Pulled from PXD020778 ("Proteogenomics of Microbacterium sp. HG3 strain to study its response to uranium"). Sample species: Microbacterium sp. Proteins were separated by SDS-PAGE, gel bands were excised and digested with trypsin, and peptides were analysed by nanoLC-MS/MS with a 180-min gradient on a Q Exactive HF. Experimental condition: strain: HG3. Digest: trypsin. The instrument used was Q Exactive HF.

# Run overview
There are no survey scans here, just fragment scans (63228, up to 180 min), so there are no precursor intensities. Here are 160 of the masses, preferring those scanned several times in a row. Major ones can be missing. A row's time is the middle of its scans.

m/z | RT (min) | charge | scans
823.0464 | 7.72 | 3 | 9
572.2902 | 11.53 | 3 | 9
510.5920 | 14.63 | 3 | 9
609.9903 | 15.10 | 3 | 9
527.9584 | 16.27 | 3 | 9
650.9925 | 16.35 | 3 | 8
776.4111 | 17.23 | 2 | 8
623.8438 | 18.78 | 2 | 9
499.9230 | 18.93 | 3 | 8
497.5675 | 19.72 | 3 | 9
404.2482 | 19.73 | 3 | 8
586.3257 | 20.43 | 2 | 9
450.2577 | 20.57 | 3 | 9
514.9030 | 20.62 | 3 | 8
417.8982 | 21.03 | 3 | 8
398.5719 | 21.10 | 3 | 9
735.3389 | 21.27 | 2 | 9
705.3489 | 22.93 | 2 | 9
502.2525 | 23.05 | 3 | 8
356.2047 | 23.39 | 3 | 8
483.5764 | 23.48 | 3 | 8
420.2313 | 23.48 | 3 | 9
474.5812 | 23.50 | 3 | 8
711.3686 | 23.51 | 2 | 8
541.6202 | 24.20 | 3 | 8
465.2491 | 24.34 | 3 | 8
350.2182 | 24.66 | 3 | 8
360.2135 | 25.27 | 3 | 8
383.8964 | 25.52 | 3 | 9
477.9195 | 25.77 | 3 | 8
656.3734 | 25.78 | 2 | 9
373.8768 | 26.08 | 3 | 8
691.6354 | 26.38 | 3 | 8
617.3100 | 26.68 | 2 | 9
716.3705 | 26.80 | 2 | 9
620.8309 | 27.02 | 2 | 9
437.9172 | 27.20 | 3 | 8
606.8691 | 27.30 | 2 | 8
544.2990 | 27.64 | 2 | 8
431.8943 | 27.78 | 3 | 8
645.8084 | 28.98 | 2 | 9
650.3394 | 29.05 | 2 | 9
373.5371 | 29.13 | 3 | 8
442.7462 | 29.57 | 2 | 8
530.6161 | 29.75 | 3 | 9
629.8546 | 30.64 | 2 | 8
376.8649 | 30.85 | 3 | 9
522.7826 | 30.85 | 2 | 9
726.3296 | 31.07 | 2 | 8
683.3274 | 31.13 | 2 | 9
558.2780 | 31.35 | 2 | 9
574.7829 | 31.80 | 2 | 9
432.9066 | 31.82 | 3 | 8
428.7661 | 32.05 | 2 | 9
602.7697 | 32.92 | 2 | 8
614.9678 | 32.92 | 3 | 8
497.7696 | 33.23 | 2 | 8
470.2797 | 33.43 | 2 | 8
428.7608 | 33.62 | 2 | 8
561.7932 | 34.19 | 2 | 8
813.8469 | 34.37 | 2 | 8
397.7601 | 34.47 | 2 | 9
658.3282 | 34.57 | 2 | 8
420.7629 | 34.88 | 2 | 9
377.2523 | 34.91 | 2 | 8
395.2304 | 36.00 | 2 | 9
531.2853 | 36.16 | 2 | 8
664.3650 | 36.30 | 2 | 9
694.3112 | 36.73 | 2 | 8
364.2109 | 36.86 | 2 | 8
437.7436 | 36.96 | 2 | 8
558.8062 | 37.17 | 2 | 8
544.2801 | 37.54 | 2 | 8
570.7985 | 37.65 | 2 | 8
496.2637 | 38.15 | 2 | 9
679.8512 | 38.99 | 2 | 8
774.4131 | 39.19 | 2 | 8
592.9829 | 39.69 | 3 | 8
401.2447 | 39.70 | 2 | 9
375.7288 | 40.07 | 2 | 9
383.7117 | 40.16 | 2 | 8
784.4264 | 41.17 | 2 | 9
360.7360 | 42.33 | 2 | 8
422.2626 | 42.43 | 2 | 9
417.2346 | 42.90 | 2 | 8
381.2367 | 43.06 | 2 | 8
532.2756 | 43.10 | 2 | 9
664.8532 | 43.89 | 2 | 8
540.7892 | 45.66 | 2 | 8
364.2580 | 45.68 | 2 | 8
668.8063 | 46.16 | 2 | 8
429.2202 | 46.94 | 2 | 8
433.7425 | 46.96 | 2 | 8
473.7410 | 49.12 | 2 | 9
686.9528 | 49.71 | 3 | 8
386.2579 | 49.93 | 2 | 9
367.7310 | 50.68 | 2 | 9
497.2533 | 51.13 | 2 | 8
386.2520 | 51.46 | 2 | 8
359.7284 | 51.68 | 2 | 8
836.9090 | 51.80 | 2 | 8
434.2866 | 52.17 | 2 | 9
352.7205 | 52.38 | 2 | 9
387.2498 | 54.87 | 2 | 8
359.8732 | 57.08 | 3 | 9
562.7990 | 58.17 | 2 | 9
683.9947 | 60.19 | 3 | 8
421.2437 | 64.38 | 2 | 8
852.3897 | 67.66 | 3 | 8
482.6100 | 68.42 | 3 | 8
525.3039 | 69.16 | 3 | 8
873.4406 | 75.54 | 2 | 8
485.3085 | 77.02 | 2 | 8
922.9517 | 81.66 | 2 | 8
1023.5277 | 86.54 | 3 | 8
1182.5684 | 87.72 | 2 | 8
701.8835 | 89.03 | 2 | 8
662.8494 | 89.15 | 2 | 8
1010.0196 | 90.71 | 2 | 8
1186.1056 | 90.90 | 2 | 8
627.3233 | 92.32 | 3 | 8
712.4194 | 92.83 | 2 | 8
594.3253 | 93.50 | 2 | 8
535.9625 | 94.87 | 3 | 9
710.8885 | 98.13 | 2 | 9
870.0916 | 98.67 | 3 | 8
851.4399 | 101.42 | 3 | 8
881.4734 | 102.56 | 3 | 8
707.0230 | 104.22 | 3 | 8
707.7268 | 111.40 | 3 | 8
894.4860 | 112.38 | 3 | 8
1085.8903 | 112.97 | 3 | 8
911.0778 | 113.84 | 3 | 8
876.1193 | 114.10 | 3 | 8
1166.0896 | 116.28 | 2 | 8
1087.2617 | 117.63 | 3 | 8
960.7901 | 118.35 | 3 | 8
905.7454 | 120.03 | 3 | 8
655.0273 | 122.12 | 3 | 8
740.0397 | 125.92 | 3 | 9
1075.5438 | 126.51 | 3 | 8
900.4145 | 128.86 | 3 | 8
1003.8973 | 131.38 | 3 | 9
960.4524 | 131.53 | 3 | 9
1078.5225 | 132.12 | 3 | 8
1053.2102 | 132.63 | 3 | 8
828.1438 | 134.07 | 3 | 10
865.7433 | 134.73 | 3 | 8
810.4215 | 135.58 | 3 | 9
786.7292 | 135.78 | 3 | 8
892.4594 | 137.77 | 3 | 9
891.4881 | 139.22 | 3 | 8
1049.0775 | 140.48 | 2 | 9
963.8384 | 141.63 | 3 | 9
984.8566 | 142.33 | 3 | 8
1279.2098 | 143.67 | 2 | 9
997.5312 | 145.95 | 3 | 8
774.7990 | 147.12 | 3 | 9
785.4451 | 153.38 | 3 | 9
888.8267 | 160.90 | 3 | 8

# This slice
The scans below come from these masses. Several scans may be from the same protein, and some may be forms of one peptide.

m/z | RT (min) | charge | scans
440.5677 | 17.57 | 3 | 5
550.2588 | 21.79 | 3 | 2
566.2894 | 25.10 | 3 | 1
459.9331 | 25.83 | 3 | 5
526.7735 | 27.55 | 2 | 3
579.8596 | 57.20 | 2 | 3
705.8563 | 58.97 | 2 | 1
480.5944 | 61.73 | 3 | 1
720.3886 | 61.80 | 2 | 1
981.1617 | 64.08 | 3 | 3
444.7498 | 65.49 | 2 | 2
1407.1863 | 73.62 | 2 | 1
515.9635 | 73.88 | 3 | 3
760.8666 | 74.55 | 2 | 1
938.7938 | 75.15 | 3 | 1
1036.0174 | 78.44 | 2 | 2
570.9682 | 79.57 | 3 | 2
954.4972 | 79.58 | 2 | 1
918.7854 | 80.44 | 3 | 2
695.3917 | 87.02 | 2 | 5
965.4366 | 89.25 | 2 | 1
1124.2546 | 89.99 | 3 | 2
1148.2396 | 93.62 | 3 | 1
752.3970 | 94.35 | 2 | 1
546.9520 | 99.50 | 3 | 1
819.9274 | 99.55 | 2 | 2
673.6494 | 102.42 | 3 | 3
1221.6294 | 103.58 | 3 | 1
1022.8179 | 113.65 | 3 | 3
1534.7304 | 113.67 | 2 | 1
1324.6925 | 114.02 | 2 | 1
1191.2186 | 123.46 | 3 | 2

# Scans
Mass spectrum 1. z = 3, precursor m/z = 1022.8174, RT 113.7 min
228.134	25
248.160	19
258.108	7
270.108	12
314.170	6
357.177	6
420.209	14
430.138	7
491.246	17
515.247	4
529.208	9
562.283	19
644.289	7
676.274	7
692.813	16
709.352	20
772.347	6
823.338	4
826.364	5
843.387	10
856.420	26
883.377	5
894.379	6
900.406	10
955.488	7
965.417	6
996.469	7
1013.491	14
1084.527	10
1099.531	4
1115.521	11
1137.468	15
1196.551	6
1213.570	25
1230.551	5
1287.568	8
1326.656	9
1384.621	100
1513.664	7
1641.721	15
First choice: NLSEAEQAGLAELVGAEPGDC[Carbamidomethyl]VFFAAGDTK
Estimated probability: 0.99
Not ruled out: none
Ion assignments:
- y2 +TK, 248.160
- y4 +GD, 420.209
- y5 +A, 491.246
- y6 +A, 562.283
- y7 +F, 709.352
- y8 +F, 856.420
- y9 +V, 955.488
- y10 +C[Carbamidomethyl], 1115.521
- y11 +D, 1230.551
- y12 +G, 1287.568
- y13 +P, 1384.621
- y13 2+, 692.813
- y14 +E, 1513.664
- y16 +GA, 1641.721
- b2 +NL, 228.134
- b5 +SEA, 515.247
- b6 +E, 644.289
- b7 +Q, 772.347
- b8 +A, 843.387
- b9 +G, 900.406
- b10 +L, 1013.491
- b11 +A, 1084.527
- b12 +E, 1213.570
- b13 +L, 1326.656
- b8-NH3, 826.364
- b9-NH3, 883.377
- b10-NH3, 996.469
- b12-NH3, 1196.551
- int EQ, 258.108
- int PGD, 270.108
- int LAE, 314.170
- int VGAE, 357.177
- int PGDC[Carbamidomethyl], 430.138
- int PGDC[Carbamidomethyl]V, 529.208
- int PGDC[Carbamidomethyl]VF, 676.274

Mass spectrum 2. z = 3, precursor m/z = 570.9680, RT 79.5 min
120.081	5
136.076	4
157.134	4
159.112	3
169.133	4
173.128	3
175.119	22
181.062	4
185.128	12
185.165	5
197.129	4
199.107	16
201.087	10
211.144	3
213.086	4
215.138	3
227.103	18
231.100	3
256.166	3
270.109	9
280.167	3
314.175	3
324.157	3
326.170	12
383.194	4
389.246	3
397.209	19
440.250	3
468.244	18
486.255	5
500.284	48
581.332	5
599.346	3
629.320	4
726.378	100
First choice: ETLAALAESVPEPVER
Estimated probability: 0.90
Not ruled out: none
Ion assignments:
- y1 +R, 175.119
- y4 +PVE, 500.284
- y5 +E, 629.320
- y6 +P, 726.378
- b2 +ET, 231.100
- b5 +LAA, 486.255
- b6 +L, 599.346
- b2-H2O, 213.086
- b3-H2O, 326.170
- b4-H2O, 397.209
- b5-H2O, 468.244
- b6-H2O, 581.332
- int LA-CO, 157.134
- int VP-CO, 169.133
- int LA, 185.128
- int VP, 197.129
- int PE-CO, 199.107
- int AE, 201.087
- int TL, 215.138
- int PE, 227.103
- int LAA, 256.166
- int PEP, 324.157

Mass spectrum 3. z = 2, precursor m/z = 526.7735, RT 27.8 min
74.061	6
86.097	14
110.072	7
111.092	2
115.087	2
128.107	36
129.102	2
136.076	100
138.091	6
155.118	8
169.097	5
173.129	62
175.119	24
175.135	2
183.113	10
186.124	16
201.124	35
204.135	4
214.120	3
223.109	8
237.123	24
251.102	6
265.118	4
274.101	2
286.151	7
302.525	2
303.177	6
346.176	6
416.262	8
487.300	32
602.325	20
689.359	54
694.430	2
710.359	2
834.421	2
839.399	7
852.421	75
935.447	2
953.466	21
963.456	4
First choice: VTYSDALQR
Estimated probability: 0.99
Not ruled out: none
Ion assignments:
- y1 +R, 175.119
- y2 +Q, 303.177
- y3 +L, 416.262
- y4 +A, 487.300
- y5 +D, 602.325
- y6 +S, 689.359
- y7 +Y, 852.421
- y8 +T, 953.466
- b2 +VT, 201.124
- y2-NH3, 286.151
- b2-H2O, 183.113
- b3-H2O, 346.176
- a2, 173.129
- int YS-CO, 223.109
- int TY-CO, 237.123
- int YS, 251.102
- int TY, 265.118
- int SDA, 274.101
- immonium T, 74.061
- immonium L/I, 86.097
- immonium Y, 136.076

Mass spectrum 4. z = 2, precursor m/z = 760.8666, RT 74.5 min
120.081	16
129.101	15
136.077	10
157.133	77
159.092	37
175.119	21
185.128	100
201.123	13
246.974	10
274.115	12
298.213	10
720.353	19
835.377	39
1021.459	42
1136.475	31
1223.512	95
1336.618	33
First choice: ALLSDWDEESLSR
Estimated probability: 0.99
Not ruled out: none
Ion assignments:
- y1 +R, 175.119
- y6, 720.353
- y7 +D, 835.377
- y8 +W, 1021.459
- y10 +SD, 1223.512
- b2 +AL, 185.128
- b3 +L, 298.213
- a2, 157.133
- int LS, 201.123
- immonium W, 159.092

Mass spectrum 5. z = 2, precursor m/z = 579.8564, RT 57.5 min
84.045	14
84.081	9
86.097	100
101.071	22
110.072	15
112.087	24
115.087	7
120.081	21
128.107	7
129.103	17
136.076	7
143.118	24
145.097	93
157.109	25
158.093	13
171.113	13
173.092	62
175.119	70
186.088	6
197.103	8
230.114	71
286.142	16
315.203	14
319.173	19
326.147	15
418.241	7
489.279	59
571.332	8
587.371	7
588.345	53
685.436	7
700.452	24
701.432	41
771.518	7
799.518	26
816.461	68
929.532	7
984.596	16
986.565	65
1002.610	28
First choice: RGLFLLVGQR
Estimated probability: 0.99
Not ruled out: none
Ion assignments:
- y1 +R, 175.119
- y6, 685.436
- y9 +GLF, 1002.610
- b5, 587.371
- b6 +L, 700.452
- b7 +V, 799.518
- b9 +GQ, 984.596
- y1-H2O, 157.109
- y1-NH3, 158.093
- b2-NH3, 197.103
- immonium Q-NH3, 84.045
- immonium L/I, 86.097
- immonium Q, 101.071
- immonium R-NH3, 112.087
- immonium F, 120.081
Likely co-fragmented peptide: TAGLDLVAVGSR/2 at m/z 579.83, with b2 173.092, b3 230.114, y3 319.173, y4 418.241, y5 489.279, y6 588.345, y7 701.432, y8 816.461, y10 986.565

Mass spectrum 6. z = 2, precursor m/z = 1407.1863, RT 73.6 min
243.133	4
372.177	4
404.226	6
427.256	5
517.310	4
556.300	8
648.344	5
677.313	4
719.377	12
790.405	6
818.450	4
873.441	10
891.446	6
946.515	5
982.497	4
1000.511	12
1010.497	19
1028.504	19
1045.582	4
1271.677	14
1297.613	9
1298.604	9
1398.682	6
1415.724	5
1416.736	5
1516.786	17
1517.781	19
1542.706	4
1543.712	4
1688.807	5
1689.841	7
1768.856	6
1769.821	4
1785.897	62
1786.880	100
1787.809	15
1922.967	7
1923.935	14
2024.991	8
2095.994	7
First choice: AIIEEYATHPGDTGSPEVQVAMLTQR
Estimated probability: 0.90
Not ruled out: none
Ion assignments:
- y3 +TQR, 404.226
- y4 +L, 517.310
- y5 +M, 648.344
- y6 +A, 719.377
- y7 +V, 818.450
- y8 +Q, 946.515
- y9 +V, 1045.582
- y11 +PE, 1271.677
- y13 +GS, 1415.724
- y14 +T, 1516.786
- y16 +GD, 1688.807
- y17 +P, 1785.897
- y18 +H, 1922.967
- b4, 427.256
- b5 +E, 556.300
- b7 +YA, 790.405
- b8 +T, 891.446
- b9 +H, 1028.504
- b12 +PGD, 1297.613
- b15 +TGS, 1542.706
- y17-NH3, 1768.856
- b8-H2O, 873.441
- b9-H2O, 1010.497
- a9, 1000.511
- precursor-NH3 2+, 1398.682
- int IE, 243.133
- int IEE, 372.177
- y13 iso1, 1416.736
- y14 iso1, 1517.781
- b15 iso1, 1543.712

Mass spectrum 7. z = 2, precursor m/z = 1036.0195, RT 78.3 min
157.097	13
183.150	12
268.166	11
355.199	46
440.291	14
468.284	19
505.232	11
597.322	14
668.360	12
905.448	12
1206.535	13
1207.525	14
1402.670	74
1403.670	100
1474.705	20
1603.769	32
First choice: SPLGIEAPVGEDGVMLSGGER at M+1
Estimated probability: 0.90
Not ruled out: none
Ion assignments:
- y5, 505.232
- y9, 905.448
- y12 +GED, 1206.535
- y14 +PV, 1402.670
- b4, 355.199
- b5 +I, 468.284
- b6 +E, 597.322
- b7 +A, 668.360
- a2, 157.097
- int PLG, 268.166
- y14 iso1, 1403.670

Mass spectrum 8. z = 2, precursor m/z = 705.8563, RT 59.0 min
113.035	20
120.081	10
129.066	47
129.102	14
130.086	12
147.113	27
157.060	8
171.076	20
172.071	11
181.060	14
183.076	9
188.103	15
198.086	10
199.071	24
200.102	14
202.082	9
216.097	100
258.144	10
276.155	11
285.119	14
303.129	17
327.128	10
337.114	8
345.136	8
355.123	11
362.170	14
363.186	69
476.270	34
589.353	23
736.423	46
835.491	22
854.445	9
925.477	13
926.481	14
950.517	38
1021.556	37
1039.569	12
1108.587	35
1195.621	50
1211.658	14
First choice: TNSSADVFLISEK
Estimated probability: 0.99
Not ruled out: none
Ion assignments:
- y1 +K, 147.113
- y2 +E, 276.155
- y3 +S, 363.186
- y4 +I, 476.270
- y5 +L, 589.353
- y6 +F, 736.423
- y7 +V, 835.491
- y8 +D, 950.517
- y9 +A, 1021.556
- y10 +S, 1108.587
- y11 +S, 1195.621
- b2 +TN, 216.097
- b3 +S, 303.129
- y1-H2O, 129.102
- y1-NH3, 130.086
- y2-H2O, 258.144
- b2-H2O, 198.086
- b2-NH3, 199.071
- b3-H2O, 285.119
- a2, 188.103
- int NS, 202.082
- int DVF, 362.170
- immonium F, 120.081

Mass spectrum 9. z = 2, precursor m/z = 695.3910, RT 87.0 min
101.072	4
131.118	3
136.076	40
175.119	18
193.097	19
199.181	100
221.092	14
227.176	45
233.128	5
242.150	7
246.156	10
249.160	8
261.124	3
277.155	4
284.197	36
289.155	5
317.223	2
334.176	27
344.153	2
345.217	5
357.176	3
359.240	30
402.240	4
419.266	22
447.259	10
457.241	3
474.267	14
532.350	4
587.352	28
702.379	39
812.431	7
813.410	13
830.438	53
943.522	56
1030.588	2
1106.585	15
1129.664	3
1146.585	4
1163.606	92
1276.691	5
First choice: LLGYLQDIDIAR
Estimated probability: 0.99
Not ruled out: none
Ion assignments:
- y1 +R, 175.119
- y2 +A, 246.156
- y3 +I, 359.240
- y4 +D, 474.267
- y5 +I, 587.352
- y6 +D, 702.379
- y7 +Q, 830.438
- y8 +L, 943.522
- y9 +Y, 1106.585
- y10 +G, 1163.606
- y11 +L, 1276.691
- b2 +LL, 227.176
- b3 +G, 284.197
- b4 +Y, 447.259
- y4-NH3, 457.241
- y7-H2O, 812.431
- y7-NH3, 813.410
- y10-NH3, 1146.585
- a2, 199.181
- a4, 419.266
- int GY-CO, 193.097
- int GY, 221.092
- int LQ, 242.150
- int YL-CO, 249.160
- int YL, 277.155
- int LGY, 334.176
- int LQD, 357.176
- immonium Q, 101.072
- immonium Y, 136.076

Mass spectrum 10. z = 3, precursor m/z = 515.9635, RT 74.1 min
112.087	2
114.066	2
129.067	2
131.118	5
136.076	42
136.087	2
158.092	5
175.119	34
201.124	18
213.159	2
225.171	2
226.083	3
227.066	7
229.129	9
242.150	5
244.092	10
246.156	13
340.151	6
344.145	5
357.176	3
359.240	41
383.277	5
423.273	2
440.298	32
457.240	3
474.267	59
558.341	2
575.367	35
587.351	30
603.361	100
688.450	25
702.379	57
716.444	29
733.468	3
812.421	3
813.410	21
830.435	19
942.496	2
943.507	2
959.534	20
Relative to scan 9, the neutral mass is about 156.10 Da heavier. Shared peaks include scan 9's y1, y2, y3, y4, y5, y6 and y7. Moved by the same mass: that scan's b2 to 383.277 (b3 here), b3 to 440.298 (b4 here), b4 to 603.361 (b5 here).
First choice: RLLGYLQDIDIAR
Estimated probability: 0.99
Not ruled out: none
Ion assignments:
- y1 +R, 175.119
- y2 +A, 246.156
- y3 +I, 359.240
- y4 +D, 474.267
- y5 +I, 587.351
- y6 +D, 702.379
- y7 +Q, 830.435
- b3 +RLL, 383.277
- b4 +G, 440.298
- b5 +Y, 603.361
- b6 +L, 716.444
- b8 +QD, 959.534
- y1-NH3, 158.092
- y2-NH3, 229.129
- y4-NH3, 457.240
- y7-H2O, 812.421
- y7-NH3, 813.410
- b4-NH3, 423.273
- b8-NH3, 942.496
- a5, 575.367
- a6, 688.450
- int LQ, 242.150
- int QD, 244.092
- int DID, 344.145
- int LQD, 357.176
- immonium R-NH3, 112.087
- immonium Y, 136.076
- b8-NH3 iso1, 943.507

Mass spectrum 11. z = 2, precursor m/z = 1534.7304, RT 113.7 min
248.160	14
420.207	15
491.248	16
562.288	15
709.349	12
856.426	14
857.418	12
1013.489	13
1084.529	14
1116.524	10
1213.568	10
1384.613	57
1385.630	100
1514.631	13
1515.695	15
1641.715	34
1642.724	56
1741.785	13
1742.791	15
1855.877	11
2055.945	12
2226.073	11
First choice: NLSEAEQAGLAELVGAEPGDC[Carbamidomethyl]VFFAAGDTK at M+2
Estimated probability: 0.90
Not ruled out: none
Ion assignments:
- y2 +TK, 248.160
- y4 +GD, 420.207
- y5 +A, 491.248
- y6 +A, 562.288
- y7 +F, 709.349
- y8 +F, 856.426
- y13, 1384.613
- y16 +GAE, 1641.715
- b10, 1013.489
- b11 +A, 1084.529
- b12 +E, 1213.568
- y16 iso1, 1642.724

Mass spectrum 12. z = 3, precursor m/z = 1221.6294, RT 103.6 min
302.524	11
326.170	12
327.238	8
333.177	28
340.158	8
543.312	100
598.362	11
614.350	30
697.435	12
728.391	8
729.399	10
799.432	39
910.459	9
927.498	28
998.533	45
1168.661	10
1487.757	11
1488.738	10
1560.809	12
First choice: KVVDGVVTEQIDYLTASEEVDFNIAQANAPLDAK
Estimated probability: 0.90
Not ruled out: none
Ion assignments:
- y3 +DAK, 333.177
- y5 +PL, 543.312
- y6 +A, 614.350
- y7 +N, 728.391
- y8 +A, 799.432
- y10 +AQ, 998.533
- y14, 1487.757
- b3 +KVV, 327.238
- b6 +DGV, 598.362
- b7 +V, 697.435
- b9 +TE, 927.498
- b11 +QI, 1168.661
- y9-NH3, 910.459
- int PLD, 326.170

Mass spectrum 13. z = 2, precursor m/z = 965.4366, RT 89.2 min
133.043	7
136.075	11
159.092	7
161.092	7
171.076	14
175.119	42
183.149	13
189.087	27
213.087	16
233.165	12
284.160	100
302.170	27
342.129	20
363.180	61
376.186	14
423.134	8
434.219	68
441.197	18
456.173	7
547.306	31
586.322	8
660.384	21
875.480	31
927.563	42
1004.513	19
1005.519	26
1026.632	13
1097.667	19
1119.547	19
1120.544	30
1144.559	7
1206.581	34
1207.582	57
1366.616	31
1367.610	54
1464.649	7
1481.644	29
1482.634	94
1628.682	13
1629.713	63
First choice: STIFDC[Carbamidomethyl]SDESQLLAGMR
Estimated probability: 0.99
Not ruled out: none
Ion assignments:
- y1 +R, 175.119
- y3 +GM, 363.180
- y4 +A, 434.219
- y5 +L, 547.306
- y6 +L, 660.384
- y8 +SQ, 875.480
- y9 +E, 1004.513
- y10 +D, 1119.547
- y11 +S, 1206.581
- y12 +C[Carbamidomethyl], 1366.616
- y13 +D, 1481.644
- y14 +F, 1628.682
- b2 +ST, 189.087
- b3 +I, 302.170
- b2-H2O, 171.076
- b3-H2O, 284.160
- a2, 161.092
- int IFD, 376.186
- int FDC[Carbamidomethyl], 423.134
- immonium C(cam), 133.043

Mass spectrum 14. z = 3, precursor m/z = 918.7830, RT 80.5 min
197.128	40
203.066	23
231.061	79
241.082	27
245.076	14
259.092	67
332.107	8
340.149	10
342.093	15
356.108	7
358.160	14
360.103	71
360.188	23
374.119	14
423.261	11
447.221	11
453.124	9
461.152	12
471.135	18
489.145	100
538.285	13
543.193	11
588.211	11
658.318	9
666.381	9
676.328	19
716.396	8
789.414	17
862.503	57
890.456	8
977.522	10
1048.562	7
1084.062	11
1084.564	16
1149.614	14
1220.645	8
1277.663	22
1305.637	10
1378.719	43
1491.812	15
First choice: DDEEVPVYSTQITGATADPVKDYLK
Estimated probability: 0.99
Not ruled out: none
Ion assignments:
- y3 +YLK, 423.261
- y4 +D, 538.285
- y5 +K, 666.381
- y7 +PV, 862.503
- y8 +D, 977.522
- y9 +A, 1048.562
- y10 +T, 1149.614
- y11 +A, 1220.645
- y12 +G, 1277.663
- y13 +T, 1378.719
- y14 +I, 1491.812
- y20 2+, 1084.062
- b2 +DD, 231.061
- b3 +E, 360.103
- b4 +E, 489.145
- b5 +V, 588.211
- b3-H2O, 342.093
- b4-H2O, 471.135
- a2, 203.066
- a3, 332.107
- a4, 461.152
- int VP, 197.128
- int EE-H2O, 241.082
- int DE, 245.076
- int EE, 259.092
- int EEV-H2O, 340.149
- int DEE-H2O, 356.108
- int EEV, 358.160
- int PVY, 360.188
- int DEE, 374.119
- int PVYS, 447.221
- int PVYSTQ, 676.328
- int PVKDYL, 716.396
- y20 2+ iso1, 1084.564

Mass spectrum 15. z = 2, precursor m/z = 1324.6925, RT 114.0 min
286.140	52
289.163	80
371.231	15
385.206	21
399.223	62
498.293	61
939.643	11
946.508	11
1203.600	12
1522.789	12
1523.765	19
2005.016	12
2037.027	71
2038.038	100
First choice: GDLIVIPTDTVYGVAADAFSPAAVQR at M+2
Estimated probability: 0.60
Not ruled out: other (0.40)
Ion assignments:
- y9, 946.508
- y12 +AAD, 1203.600
- b3 +GDL, 286.140
- b4 +I, 399.223
- b5 +V, 498.293
- a4, 371.231

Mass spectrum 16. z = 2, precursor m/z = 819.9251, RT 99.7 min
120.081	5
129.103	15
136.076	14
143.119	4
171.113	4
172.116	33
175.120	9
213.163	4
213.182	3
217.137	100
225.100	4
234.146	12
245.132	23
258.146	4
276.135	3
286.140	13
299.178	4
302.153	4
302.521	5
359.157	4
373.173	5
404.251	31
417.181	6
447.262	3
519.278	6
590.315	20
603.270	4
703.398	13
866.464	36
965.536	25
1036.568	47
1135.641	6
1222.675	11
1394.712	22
First choice: MLGDSVAVYLADGLSK
Estimated probability: 0.99
Not ruled out: none
Ion assignments:
- y2 +SK, 234.146
- y4 +GL, 404.251
- y5 +D, 519.278
- y6 +A, 590.315
- y7 +L, 703.398
- y8 +Y, 866.464
- y9 +V, 965.536
- y10 +A, 1036.568
- y11 +V, 1135.641
- y12 +S, 1222.675
- y14 +GD, 1394.712
- b2 +ML, 245.132
- b3 +G, 302.153
- b4 +D, 417.181
- y1-H2O, 129.103
- a2, 217.137
- int LG-CO, 143.119
- int LG, 171.113
- int SVA, 258.146
- int LGD, 286.140
- int GDSV, 359.157
- int LGDS, 373.173
- int AVYL, 447.262
- immonium Y, 136.076

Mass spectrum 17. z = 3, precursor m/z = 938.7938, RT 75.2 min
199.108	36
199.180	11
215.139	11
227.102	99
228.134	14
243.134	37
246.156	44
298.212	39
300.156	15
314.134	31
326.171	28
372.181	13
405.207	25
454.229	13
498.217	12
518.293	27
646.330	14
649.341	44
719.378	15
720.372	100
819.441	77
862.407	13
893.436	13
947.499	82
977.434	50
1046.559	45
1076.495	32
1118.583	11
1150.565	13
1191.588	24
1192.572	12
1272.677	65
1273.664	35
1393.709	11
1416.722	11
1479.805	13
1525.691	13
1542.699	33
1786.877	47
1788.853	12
Relative to scan 6, the neutral mass is about 1.00 Da heavier. Recurring here: that scan's b15. Shifted by that mass: scan 6's y5 to 649.341, y6 to 720.372, y7 to 819.441, y8 to 947.499, y11 to 1272.677.
First choice: AIIEEYATHPGDTGSPEVQVAMLTQ[Deamidated]R
Estimated probability: 0.85
Not ruled out: other (0.15)
Ion assignments:
- y3 +TQ[Deamidated]R, 405.207
- y4 +L, 518.293
- y5 +M, 649.341
- y6 +A, 720.372
- y7 +V, 819.441
- y8 +Q, 947.499
- y9 +V, 1046.559
- y11 +PE, 1272.677
- y13 +GS, 1416.722
- y17, 1786.877
- b3 +AII, 298.212
- b15, 1542.699
- int PE-CO, 199.108
- int LT, 215.139
- int PE, 227.102
- int VQ, 228.134
- int IE, 243.134
- int SPE, 314.134
- int PEV, 326.171
- int PEVQ, 454.229

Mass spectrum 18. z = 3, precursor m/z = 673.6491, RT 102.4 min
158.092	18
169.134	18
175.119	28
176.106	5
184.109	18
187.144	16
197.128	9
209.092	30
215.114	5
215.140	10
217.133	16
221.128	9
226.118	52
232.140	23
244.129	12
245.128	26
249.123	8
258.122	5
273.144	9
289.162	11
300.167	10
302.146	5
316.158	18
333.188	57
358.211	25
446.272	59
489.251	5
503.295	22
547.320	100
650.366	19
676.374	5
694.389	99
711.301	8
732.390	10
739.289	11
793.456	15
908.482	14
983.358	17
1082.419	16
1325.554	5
First choice: no reliable match

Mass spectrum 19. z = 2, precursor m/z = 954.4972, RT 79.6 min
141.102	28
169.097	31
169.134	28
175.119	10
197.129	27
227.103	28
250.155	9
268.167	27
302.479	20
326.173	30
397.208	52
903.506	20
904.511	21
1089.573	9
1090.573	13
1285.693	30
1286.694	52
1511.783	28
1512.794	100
First choice: APVEPEPVADGATVLTWR
Estimated probability: 0.90
Not ruled out: none
Ion assignments:
- y1 +R, 175.119
- y8, 903.506
- y10 +AD, 1089.573
- y12 +PV, 1285.693
- y14 +PE, 1511.783
- b2 +AP, 169.097
- b3 +V, 268.167
- b4 +E, 397.208
- b3-H2O, 250.155
- a2, 141.102
- int PV-CO, 169.134
- int PV, 197.129
- int EP, 227.103
- int PVE, 326.173
- y8 iso1, 904.511
- y10 iso1, 1090.573

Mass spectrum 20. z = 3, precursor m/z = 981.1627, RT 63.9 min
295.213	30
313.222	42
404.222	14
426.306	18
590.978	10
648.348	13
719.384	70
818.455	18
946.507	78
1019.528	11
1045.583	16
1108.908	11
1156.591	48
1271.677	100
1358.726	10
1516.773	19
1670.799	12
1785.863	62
Against scan 6, this peptide measures about 128.11 Da heavier. Recurring here: scan 6's y5, y6, y7, y8, y9, y11, y14 and y17. Moved by the same mass: that scan's b9 to 1156.591 (b10 here), b15 to 1670.799 (b16 here).
First choice: KAIIEEYATHPGDTGSPEVQVAMLTQR
Estimated probability: 0.99
Not ruled out: none
Ion assignments:
- y3 +TQR, 404.222
- y5 +ML, 648.348
- y6 +A, 719.384
- y7 +V, 818.455
- y8 +Q, 946.507
- y9 +V, 1045.583
- y11 +PE, 1271.677
- y12 +S, 1358.726
- y14 +TG, 1516.773
- y17 +PGD, 1785.863
- b3 +KAI, 313.222
- b4 +I, 426.306
- b9, 1019.528
- b10 +H, 1156.591
- b16, 1670.799
- b3-H2O, 295.213

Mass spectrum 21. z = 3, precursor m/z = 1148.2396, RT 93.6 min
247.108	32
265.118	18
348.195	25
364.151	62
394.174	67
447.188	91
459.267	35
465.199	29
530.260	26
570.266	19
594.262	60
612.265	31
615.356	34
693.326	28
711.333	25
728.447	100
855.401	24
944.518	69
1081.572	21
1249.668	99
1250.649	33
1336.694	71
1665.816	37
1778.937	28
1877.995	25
First choice: AEYTFVVDAPTGWQVLSNQSPAHTDLGVGVQR
Estimated probability: 0.90
Not ruled out: none
Ion assignments:
- y4, 459.267
- y6 +GV, 615.356
- y7 +L, 728.447
- y9 +TD, 944.518
- y10 +H, 1081.572
- y12 +PA, 1249.668
- y13 +S, 1336.694
- y16 +SNQ, 1665.816
- y17 +L, 1778.937
- y18 +V, 1877.995
- b3 +AEY, 364.151
- b4 +T, 465.199
- b5 +F, 612.265
- b6 +V, 711.333
- y24-H2O 2+, 1250.649
- b4-H2O, 447.188
- b5-H2O, 594.262
- b6-H2O, 693.326
- int YT-H2O, 247.108
- int YT, 265.118
- int PTGWQ, 570.266

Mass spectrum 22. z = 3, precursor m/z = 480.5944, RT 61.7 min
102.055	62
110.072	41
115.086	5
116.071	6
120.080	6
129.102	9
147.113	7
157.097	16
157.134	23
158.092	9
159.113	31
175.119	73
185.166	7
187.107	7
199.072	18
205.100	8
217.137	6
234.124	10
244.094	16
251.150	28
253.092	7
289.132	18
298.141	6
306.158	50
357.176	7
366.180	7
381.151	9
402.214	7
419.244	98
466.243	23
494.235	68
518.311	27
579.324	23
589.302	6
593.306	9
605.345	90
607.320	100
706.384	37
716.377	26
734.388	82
First choice: LHDGALVESVLMR
Estimated probability: 0.99
Not ruled out: none
Ion assignments:
- y1 +R, 175.119
- y2 +M, 306.158
- y3 +L, 419.244
- y4 +V, 518.311
- y5 +S, 605.345
- y6 +E, 734.388
- b2 +LH, 251.150
- b3 +D, 366.180
- b5 +GA, 494.235
- b6 +L, 607.320
- b7 +V, 706.384
- y1-NH3, 158.092
- y2-NH3, 289.132
- y3-NH3, 402.214
- y6-H2O, 716.377
- a5, 466.243
- a6, 579.324
- int SV-CO, 159.113
- int SV, 187.107
- int DGA, 244.094
- int HD, 253.092
- int DGAL, 357.176
- int HDGA, 381.151
- immonium E, 102.055
- immonium H, 110.072

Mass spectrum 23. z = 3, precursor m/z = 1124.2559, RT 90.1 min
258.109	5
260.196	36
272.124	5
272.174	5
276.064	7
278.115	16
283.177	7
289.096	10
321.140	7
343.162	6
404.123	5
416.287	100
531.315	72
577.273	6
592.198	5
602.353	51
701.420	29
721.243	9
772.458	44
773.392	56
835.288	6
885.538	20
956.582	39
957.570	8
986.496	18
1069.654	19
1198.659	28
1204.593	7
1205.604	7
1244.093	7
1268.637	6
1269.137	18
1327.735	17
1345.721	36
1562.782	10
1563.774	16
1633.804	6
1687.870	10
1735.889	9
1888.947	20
First choice: unidentified

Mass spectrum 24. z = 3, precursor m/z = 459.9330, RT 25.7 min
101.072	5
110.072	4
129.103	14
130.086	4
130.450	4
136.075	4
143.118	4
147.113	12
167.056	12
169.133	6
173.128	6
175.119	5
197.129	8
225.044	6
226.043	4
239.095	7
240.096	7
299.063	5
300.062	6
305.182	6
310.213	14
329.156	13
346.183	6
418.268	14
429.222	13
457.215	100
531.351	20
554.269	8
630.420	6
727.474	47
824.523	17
First choice: GRDQPPPVLIGTK
Estimated probability: 0.99
Not ruled out: none
Ion assignments:
- y1 +K, 147.113
- y3 +GT, 305.182
- y4 +I, 418.268
- y5 +L, 531.351
- y6 +V, 630.420
- y7 +P, 727.474
- y8 +P, 824.523
- b3 +GRD, 329.156
- b4 +Q, 457.215
- b5 +P, 554.269
- y1-H2O, 129.103
- y1-NH3, 130.086
- a4, 429.222
- int PV-CO, 169.133
- int PV, 197.129
- int PVL, 310.213
- immonium Q, 101.072

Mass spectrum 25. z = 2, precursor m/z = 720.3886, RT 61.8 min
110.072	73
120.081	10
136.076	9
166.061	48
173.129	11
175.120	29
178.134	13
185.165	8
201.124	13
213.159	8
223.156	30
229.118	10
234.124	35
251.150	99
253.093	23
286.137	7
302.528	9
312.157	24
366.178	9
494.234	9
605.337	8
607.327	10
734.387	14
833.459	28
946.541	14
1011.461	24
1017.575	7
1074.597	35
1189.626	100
Same neutral mass as scan 22, at another charge and at about the same time. The peaks in common include scan 22's b2, b3, b5, b6, y1, y5 and y6.
First choice: LHDGALVESVLMR
Estimated probability: 0.99
Not ruled out: none
Ion assignments:
- y1 +R, 175.120
- y5, 605.337
- y6 +E, 734.387
- y7 +V, 833.459
- y8 +L, 946.541
- y9 +A, 1017.575
- y10 +G, 1074.597
- y11 +D, 1189.626
- b2 +LH, 251.150
- b3 +D, 366.178
- b5 +GA, 494.234
- b6 +L, 607.327
- a2, 223.156
- int LV-CO, 185.165
- int VE-CO, 201.124
- int LV, 213.159
- int VE, 229.118
- int HD, 253.093
- immonium H, 110.072

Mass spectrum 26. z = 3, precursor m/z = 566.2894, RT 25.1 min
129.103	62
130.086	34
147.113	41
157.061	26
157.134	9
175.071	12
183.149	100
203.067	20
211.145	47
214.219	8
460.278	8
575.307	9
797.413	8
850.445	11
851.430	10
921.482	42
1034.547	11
First choice: SDLLRPDSTHDLAEK
Estimated probability: 0.90
Not ruled out: none
Ion assignments:
- y1 +K, 147.113
- y4 +LAE, 460.278
- y5 +D, 575.307
- b2 +SD, 203.067
- b7, 797.413
- y1-H2O, 129.103
- y1-NH3, 130.086
- a2, 175.071

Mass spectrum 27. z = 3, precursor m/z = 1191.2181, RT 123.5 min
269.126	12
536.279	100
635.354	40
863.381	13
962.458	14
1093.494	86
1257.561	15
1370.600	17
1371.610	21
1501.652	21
First choice: TLDFEQEVLSVGDFQGTSVM[Oxidation]NYPDMDVPYTR at M+2
Estimated probability: 0.55
Not ruled out: other (0.45)
Ion assignments:
- y4, 536.279
- y5 +V, 635.354
- y9, 1093.494
- y11 +NY, 1370.600
- b7, 863.381
- b8 +V, 962.458
- y11 iso1, 1371.610

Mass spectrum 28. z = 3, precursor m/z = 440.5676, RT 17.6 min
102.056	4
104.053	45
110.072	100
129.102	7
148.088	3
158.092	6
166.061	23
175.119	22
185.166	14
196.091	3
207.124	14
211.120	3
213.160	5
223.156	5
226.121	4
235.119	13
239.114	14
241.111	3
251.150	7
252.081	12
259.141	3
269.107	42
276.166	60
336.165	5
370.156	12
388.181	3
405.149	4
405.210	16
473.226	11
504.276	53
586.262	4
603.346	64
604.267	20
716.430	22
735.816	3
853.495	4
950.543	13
First choice: MHTPHLVVETR
Estimated probability: 0.99
Not ruled out: none
Ion assignments:
- y1 +R, 175.119
- y2 +T, 276.166
- y3 +E, 405.210
- y4 +V, 504.276
- y5 +V, 603.346
- y6 +L, 716.430
- y7 +H, 853.495
- y8 +P, 950.543
- b2 +MH, 269.107
- b3 +T, 370.156
- b5 +PH, 604.267
- y1-NH3, 158.092
- y2-NH3, 259.141
- y3-NH3, 388.181
- b5-H2O, 586.262
- a2, 241.111
- int LV-CO, 185.166
- int PH-CO, 207.124
- int HT-CO, 211.120
- int LV, 213.160
- int HL-CO, 223.156
- int PH, 235.119
- int HT, 239.114
- int HL, 251.150
- int HTP, 336.165
- int HTPH, 473.226
- immonium E, 102.056
- immonium M, 104.053
- immonium H, 110.072

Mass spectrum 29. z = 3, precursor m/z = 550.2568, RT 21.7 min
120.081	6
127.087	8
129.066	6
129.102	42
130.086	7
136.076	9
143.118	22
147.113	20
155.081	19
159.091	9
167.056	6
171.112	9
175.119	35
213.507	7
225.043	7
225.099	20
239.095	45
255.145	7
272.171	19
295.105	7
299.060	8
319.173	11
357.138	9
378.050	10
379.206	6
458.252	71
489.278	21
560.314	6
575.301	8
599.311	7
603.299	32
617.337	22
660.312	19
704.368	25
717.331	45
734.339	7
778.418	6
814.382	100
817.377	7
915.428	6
First choice: GALHSHMTPGSDWPR
Estimated probability: 0.90
Not ruled out: none
Ion assignments:
- y1 +R, 175.119
- y2 +P, 272.171
- y3 +W, 458.252
- y5 +SD, 660.312
- y6 +G, 717.331
- y7 +P, 814.382
- y8 +T, 915.428
- b2 +GA, 129.066
- b4 +LH, 379.206
- b6 +SH, 603.299
- b7 +M, 734.339
- y2-NH3, 255.145
- b8-H2O, 817.377
- a6, 575.301
- int PG-CO, 127.087
- int PG, 155.081
- int HS, 225.099
- int PGSD, 357.138
- immonium W, 159.091

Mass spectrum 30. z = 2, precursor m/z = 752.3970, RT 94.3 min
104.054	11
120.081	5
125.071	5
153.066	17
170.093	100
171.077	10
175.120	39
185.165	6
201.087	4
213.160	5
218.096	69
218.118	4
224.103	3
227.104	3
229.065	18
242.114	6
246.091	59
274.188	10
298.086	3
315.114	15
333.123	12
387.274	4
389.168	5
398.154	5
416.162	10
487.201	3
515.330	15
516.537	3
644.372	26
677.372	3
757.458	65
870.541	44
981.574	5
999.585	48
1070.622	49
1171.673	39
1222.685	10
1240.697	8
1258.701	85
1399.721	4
First choice: NMSTAEIIEQIVR
Estimated probability: 0.99
Not ruled out: none
Ion assignments:
- y1 +R, 175.120
- y2 +V, 274.188
- y3 +I, 387.274
- y4 +Q, 515.330
- y5 +E, 644.372
- y6 +I, 757.458
- y7 +I, 870.541
- y8 +E, 999.585
- y9 +A, 1070.622
- y10 +T, 1171.673
- y11 +S, 1258.701
- b2 +NM, 246.091
- b3 +S, 333.123
- y8-H2O, 981.574
- y11-H2O, 1240.697
- b2-NH3, 229.065
- b3-H2O, 315.114
- b4-H2O, 416.162
- b5-H2O, 487.201
- a2, 218.096
- int IV-CO, 185.165
- int AE, 201.087
- int IV, 213.160
- int STAE, 389.168
- immonium M, 104.054

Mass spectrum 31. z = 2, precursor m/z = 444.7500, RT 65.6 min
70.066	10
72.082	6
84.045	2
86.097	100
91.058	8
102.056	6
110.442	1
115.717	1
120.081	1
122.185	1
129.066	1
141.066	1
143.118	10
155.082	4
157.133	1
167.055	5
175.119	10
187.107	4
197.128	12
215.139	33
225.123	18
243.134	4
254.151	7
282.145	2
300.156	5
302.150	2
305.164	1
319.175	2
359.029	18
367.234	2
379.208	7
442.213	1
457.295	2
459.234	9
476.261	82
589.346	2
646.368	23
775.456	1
First choice: ELGLPGFR
Estimated probability: 0.99
Not ruled out: none
Ion assignments:
- y1 +R, 175.119
- y3 +GF, 379.208
- y4 +P, 476.261
- y5 +L, 589.346
- y6 +G, 646.368
- b2 +EL, 243.134
- b3 +G, 300.156
- y2-NH3, 305.164
- y4-NH3, 459.234
- b2-H2O, 225.123
- b3-H2O, 282.145
- a1, 102.056
- a2, 215.139
- int PG, 155.082
- int PGF, 302.150
- immonium P, 70.066
- immonium E-H2O, 84.045
- immonium L/I, 86.097
- immonium F, 120.081

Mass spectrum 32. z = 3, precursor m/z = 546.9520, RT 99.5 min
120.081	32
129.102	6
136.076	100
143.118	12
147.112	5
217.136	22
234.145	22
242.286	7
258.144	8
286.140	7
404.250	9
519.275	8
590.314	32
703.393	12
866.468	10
The same neutral mass as scan 16, in a different charge state and at about the same time. The peaks in common include that scan's y2, y4, y5, y6, y7 and y8.
First choice: MLGDSVAVYLADGLSK
Estimated probability: 0.90
Not ruled out: none
Ion assignments:
- y1 +K, 147.112
- y2 +S, 234.145
- y4 +GL, 404.250
- y5 +D, 519.275
- y6 +A, 590.314
- y7 +L, 703.393
- y8 +Y, 866.468
- y1-H2O, 129.102
- a2, 217.136
- int SVA, 258.144
- int LGD, 286.140
- immonium Y, 136.076

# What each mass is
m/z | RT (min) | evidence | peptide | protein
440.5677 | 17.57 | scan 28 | MHTPHLVVETR | -
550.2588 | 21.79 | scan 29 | GALHSHMTPGSDWPR | -
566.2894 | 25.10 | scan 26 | SDLLRPDSTHDLAEK | -
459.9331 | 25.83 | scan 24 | GRDQPPPVLIGTK | L-threonylcarbamoyladenylate synthase (A0AAD3X636)
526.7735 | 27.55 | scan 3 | VTYSDALQR | -
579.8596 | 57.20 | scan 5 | RGLFLLVGQR | rpsO
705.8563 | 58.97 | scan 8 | TNSSADVFLISEK | -
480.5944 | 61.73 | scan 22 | LHDGALVESVLMR | rlmN
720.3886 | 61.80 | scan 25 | LHDGALVESVLMR | rlmN
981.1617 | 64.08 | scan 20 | KAIIEEYATHPGDTGSPEVQVAMLTQR | rpsO
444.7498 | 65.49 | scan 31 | ELGLPGFR | rlmN
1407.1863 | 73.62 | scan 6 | AIIEEYATHPGDTGSPEVQVAMLTQR | rpsO
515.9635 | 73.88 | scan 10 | RLLGYLQDIDIAR | rpsO
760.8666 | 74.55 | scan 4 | ALLSDWDEESLSR | -
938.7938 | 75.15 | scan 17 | AIIEEYATHPGDTGSPEVQVAMLTQ[Deamidated]R | rpsO
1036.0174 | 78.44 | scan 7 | SPLGIEAPVGEDGVMLSGGER at M+1 | -
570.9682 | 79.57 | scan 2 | ETLAALAESVPEPVER | L-threonylcarbamoyladenylate synthase (A0AAD3X636)
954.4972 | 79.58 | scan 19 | APVEPEPVADGATVLTWR | -
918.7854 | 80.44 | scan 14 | DDEEVPVYSTQITGATADPVKDYLK | -
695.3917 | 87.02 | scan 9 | LLGYLQDIDIAR | rpsO
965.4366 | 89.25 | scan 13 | STIFDC[Carbamidomethyl]SDESQLLAGMR | L-threonylcarbamoyladenylate synthase (A0AAD3X636)
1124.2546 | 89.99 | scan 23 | unlabelled | -
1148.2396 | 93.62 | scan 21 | AEYTFVVDAPTGWQVLSNQSPAHTDLGVGVQR | -
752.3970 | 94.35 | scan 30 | NMSTAEIIEQIVR | rlmN
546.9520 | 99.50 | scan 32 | MLGDSVAVYLADGLSK | L-threonylcarbamoyladenylate synthase (A0AAD3X636)
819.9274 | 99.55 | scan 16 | MLGDSVAVYLADGLSK | L-threonylcarbamoyladenylate synthase (A0AAD3X636)
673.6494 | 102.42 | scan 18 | unlabelled | -
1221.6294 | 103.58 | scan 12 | KVVDGVVTEQIDYLTASEEVDFNIAQANAPLDAK | -
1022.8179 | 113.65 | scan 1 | NLSEAEQAGLAELVGAEPGDC[Carbamidomethyl]VFFAAGDTK | -
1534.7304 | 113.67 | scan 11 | NLSEAEQAGLAELVGAEPGDC[Carbamidomethyl]VFFAAGDTK at M+2 | -
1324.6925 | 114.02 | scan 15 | GDLIVIPTDTVYGVAADAFSPAAVQR at M+2 (uncertain) | L-threonylcarbamoyladenylate synthase (A0AAD3X636), if the peptide is right
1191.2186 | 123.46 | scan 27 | TLDFEQEVLSVGDFQGTSVM[Oxidation]NYPDMDVPYTR at M+2 (uncertain) | -

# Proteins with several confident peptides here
- Scans 2, 13, 16, 24 and 32: 4 peptides of L-threonylcarbamoyladenylate synthase (F6W70_06505, A0AAD3X636, Microbacterium maritypicum). These scans cover residues 2-18, 60-88 and 161-176 of its 244 residues. Scan 15 may belong here too.
- Scans 5, 6, 9, 10, 17 and 20: 5 peptides of 30S ribosomal protein S15 (rpsO, A0ACD4B244, Microbacterium maritypicum). These scans cover residues 9-35, 54-63 and 65-77 of its 89 residues.
- Scans 22, 25, 30 and 31: 3 peptides of Probable dual-specificity RNA methyltransferase RlmN (rlmN, A0A4Y4BAH4, Microbacterium maritypicum). These scans cover residues 83-90, 149-161 and 193-205 of its 433 residues.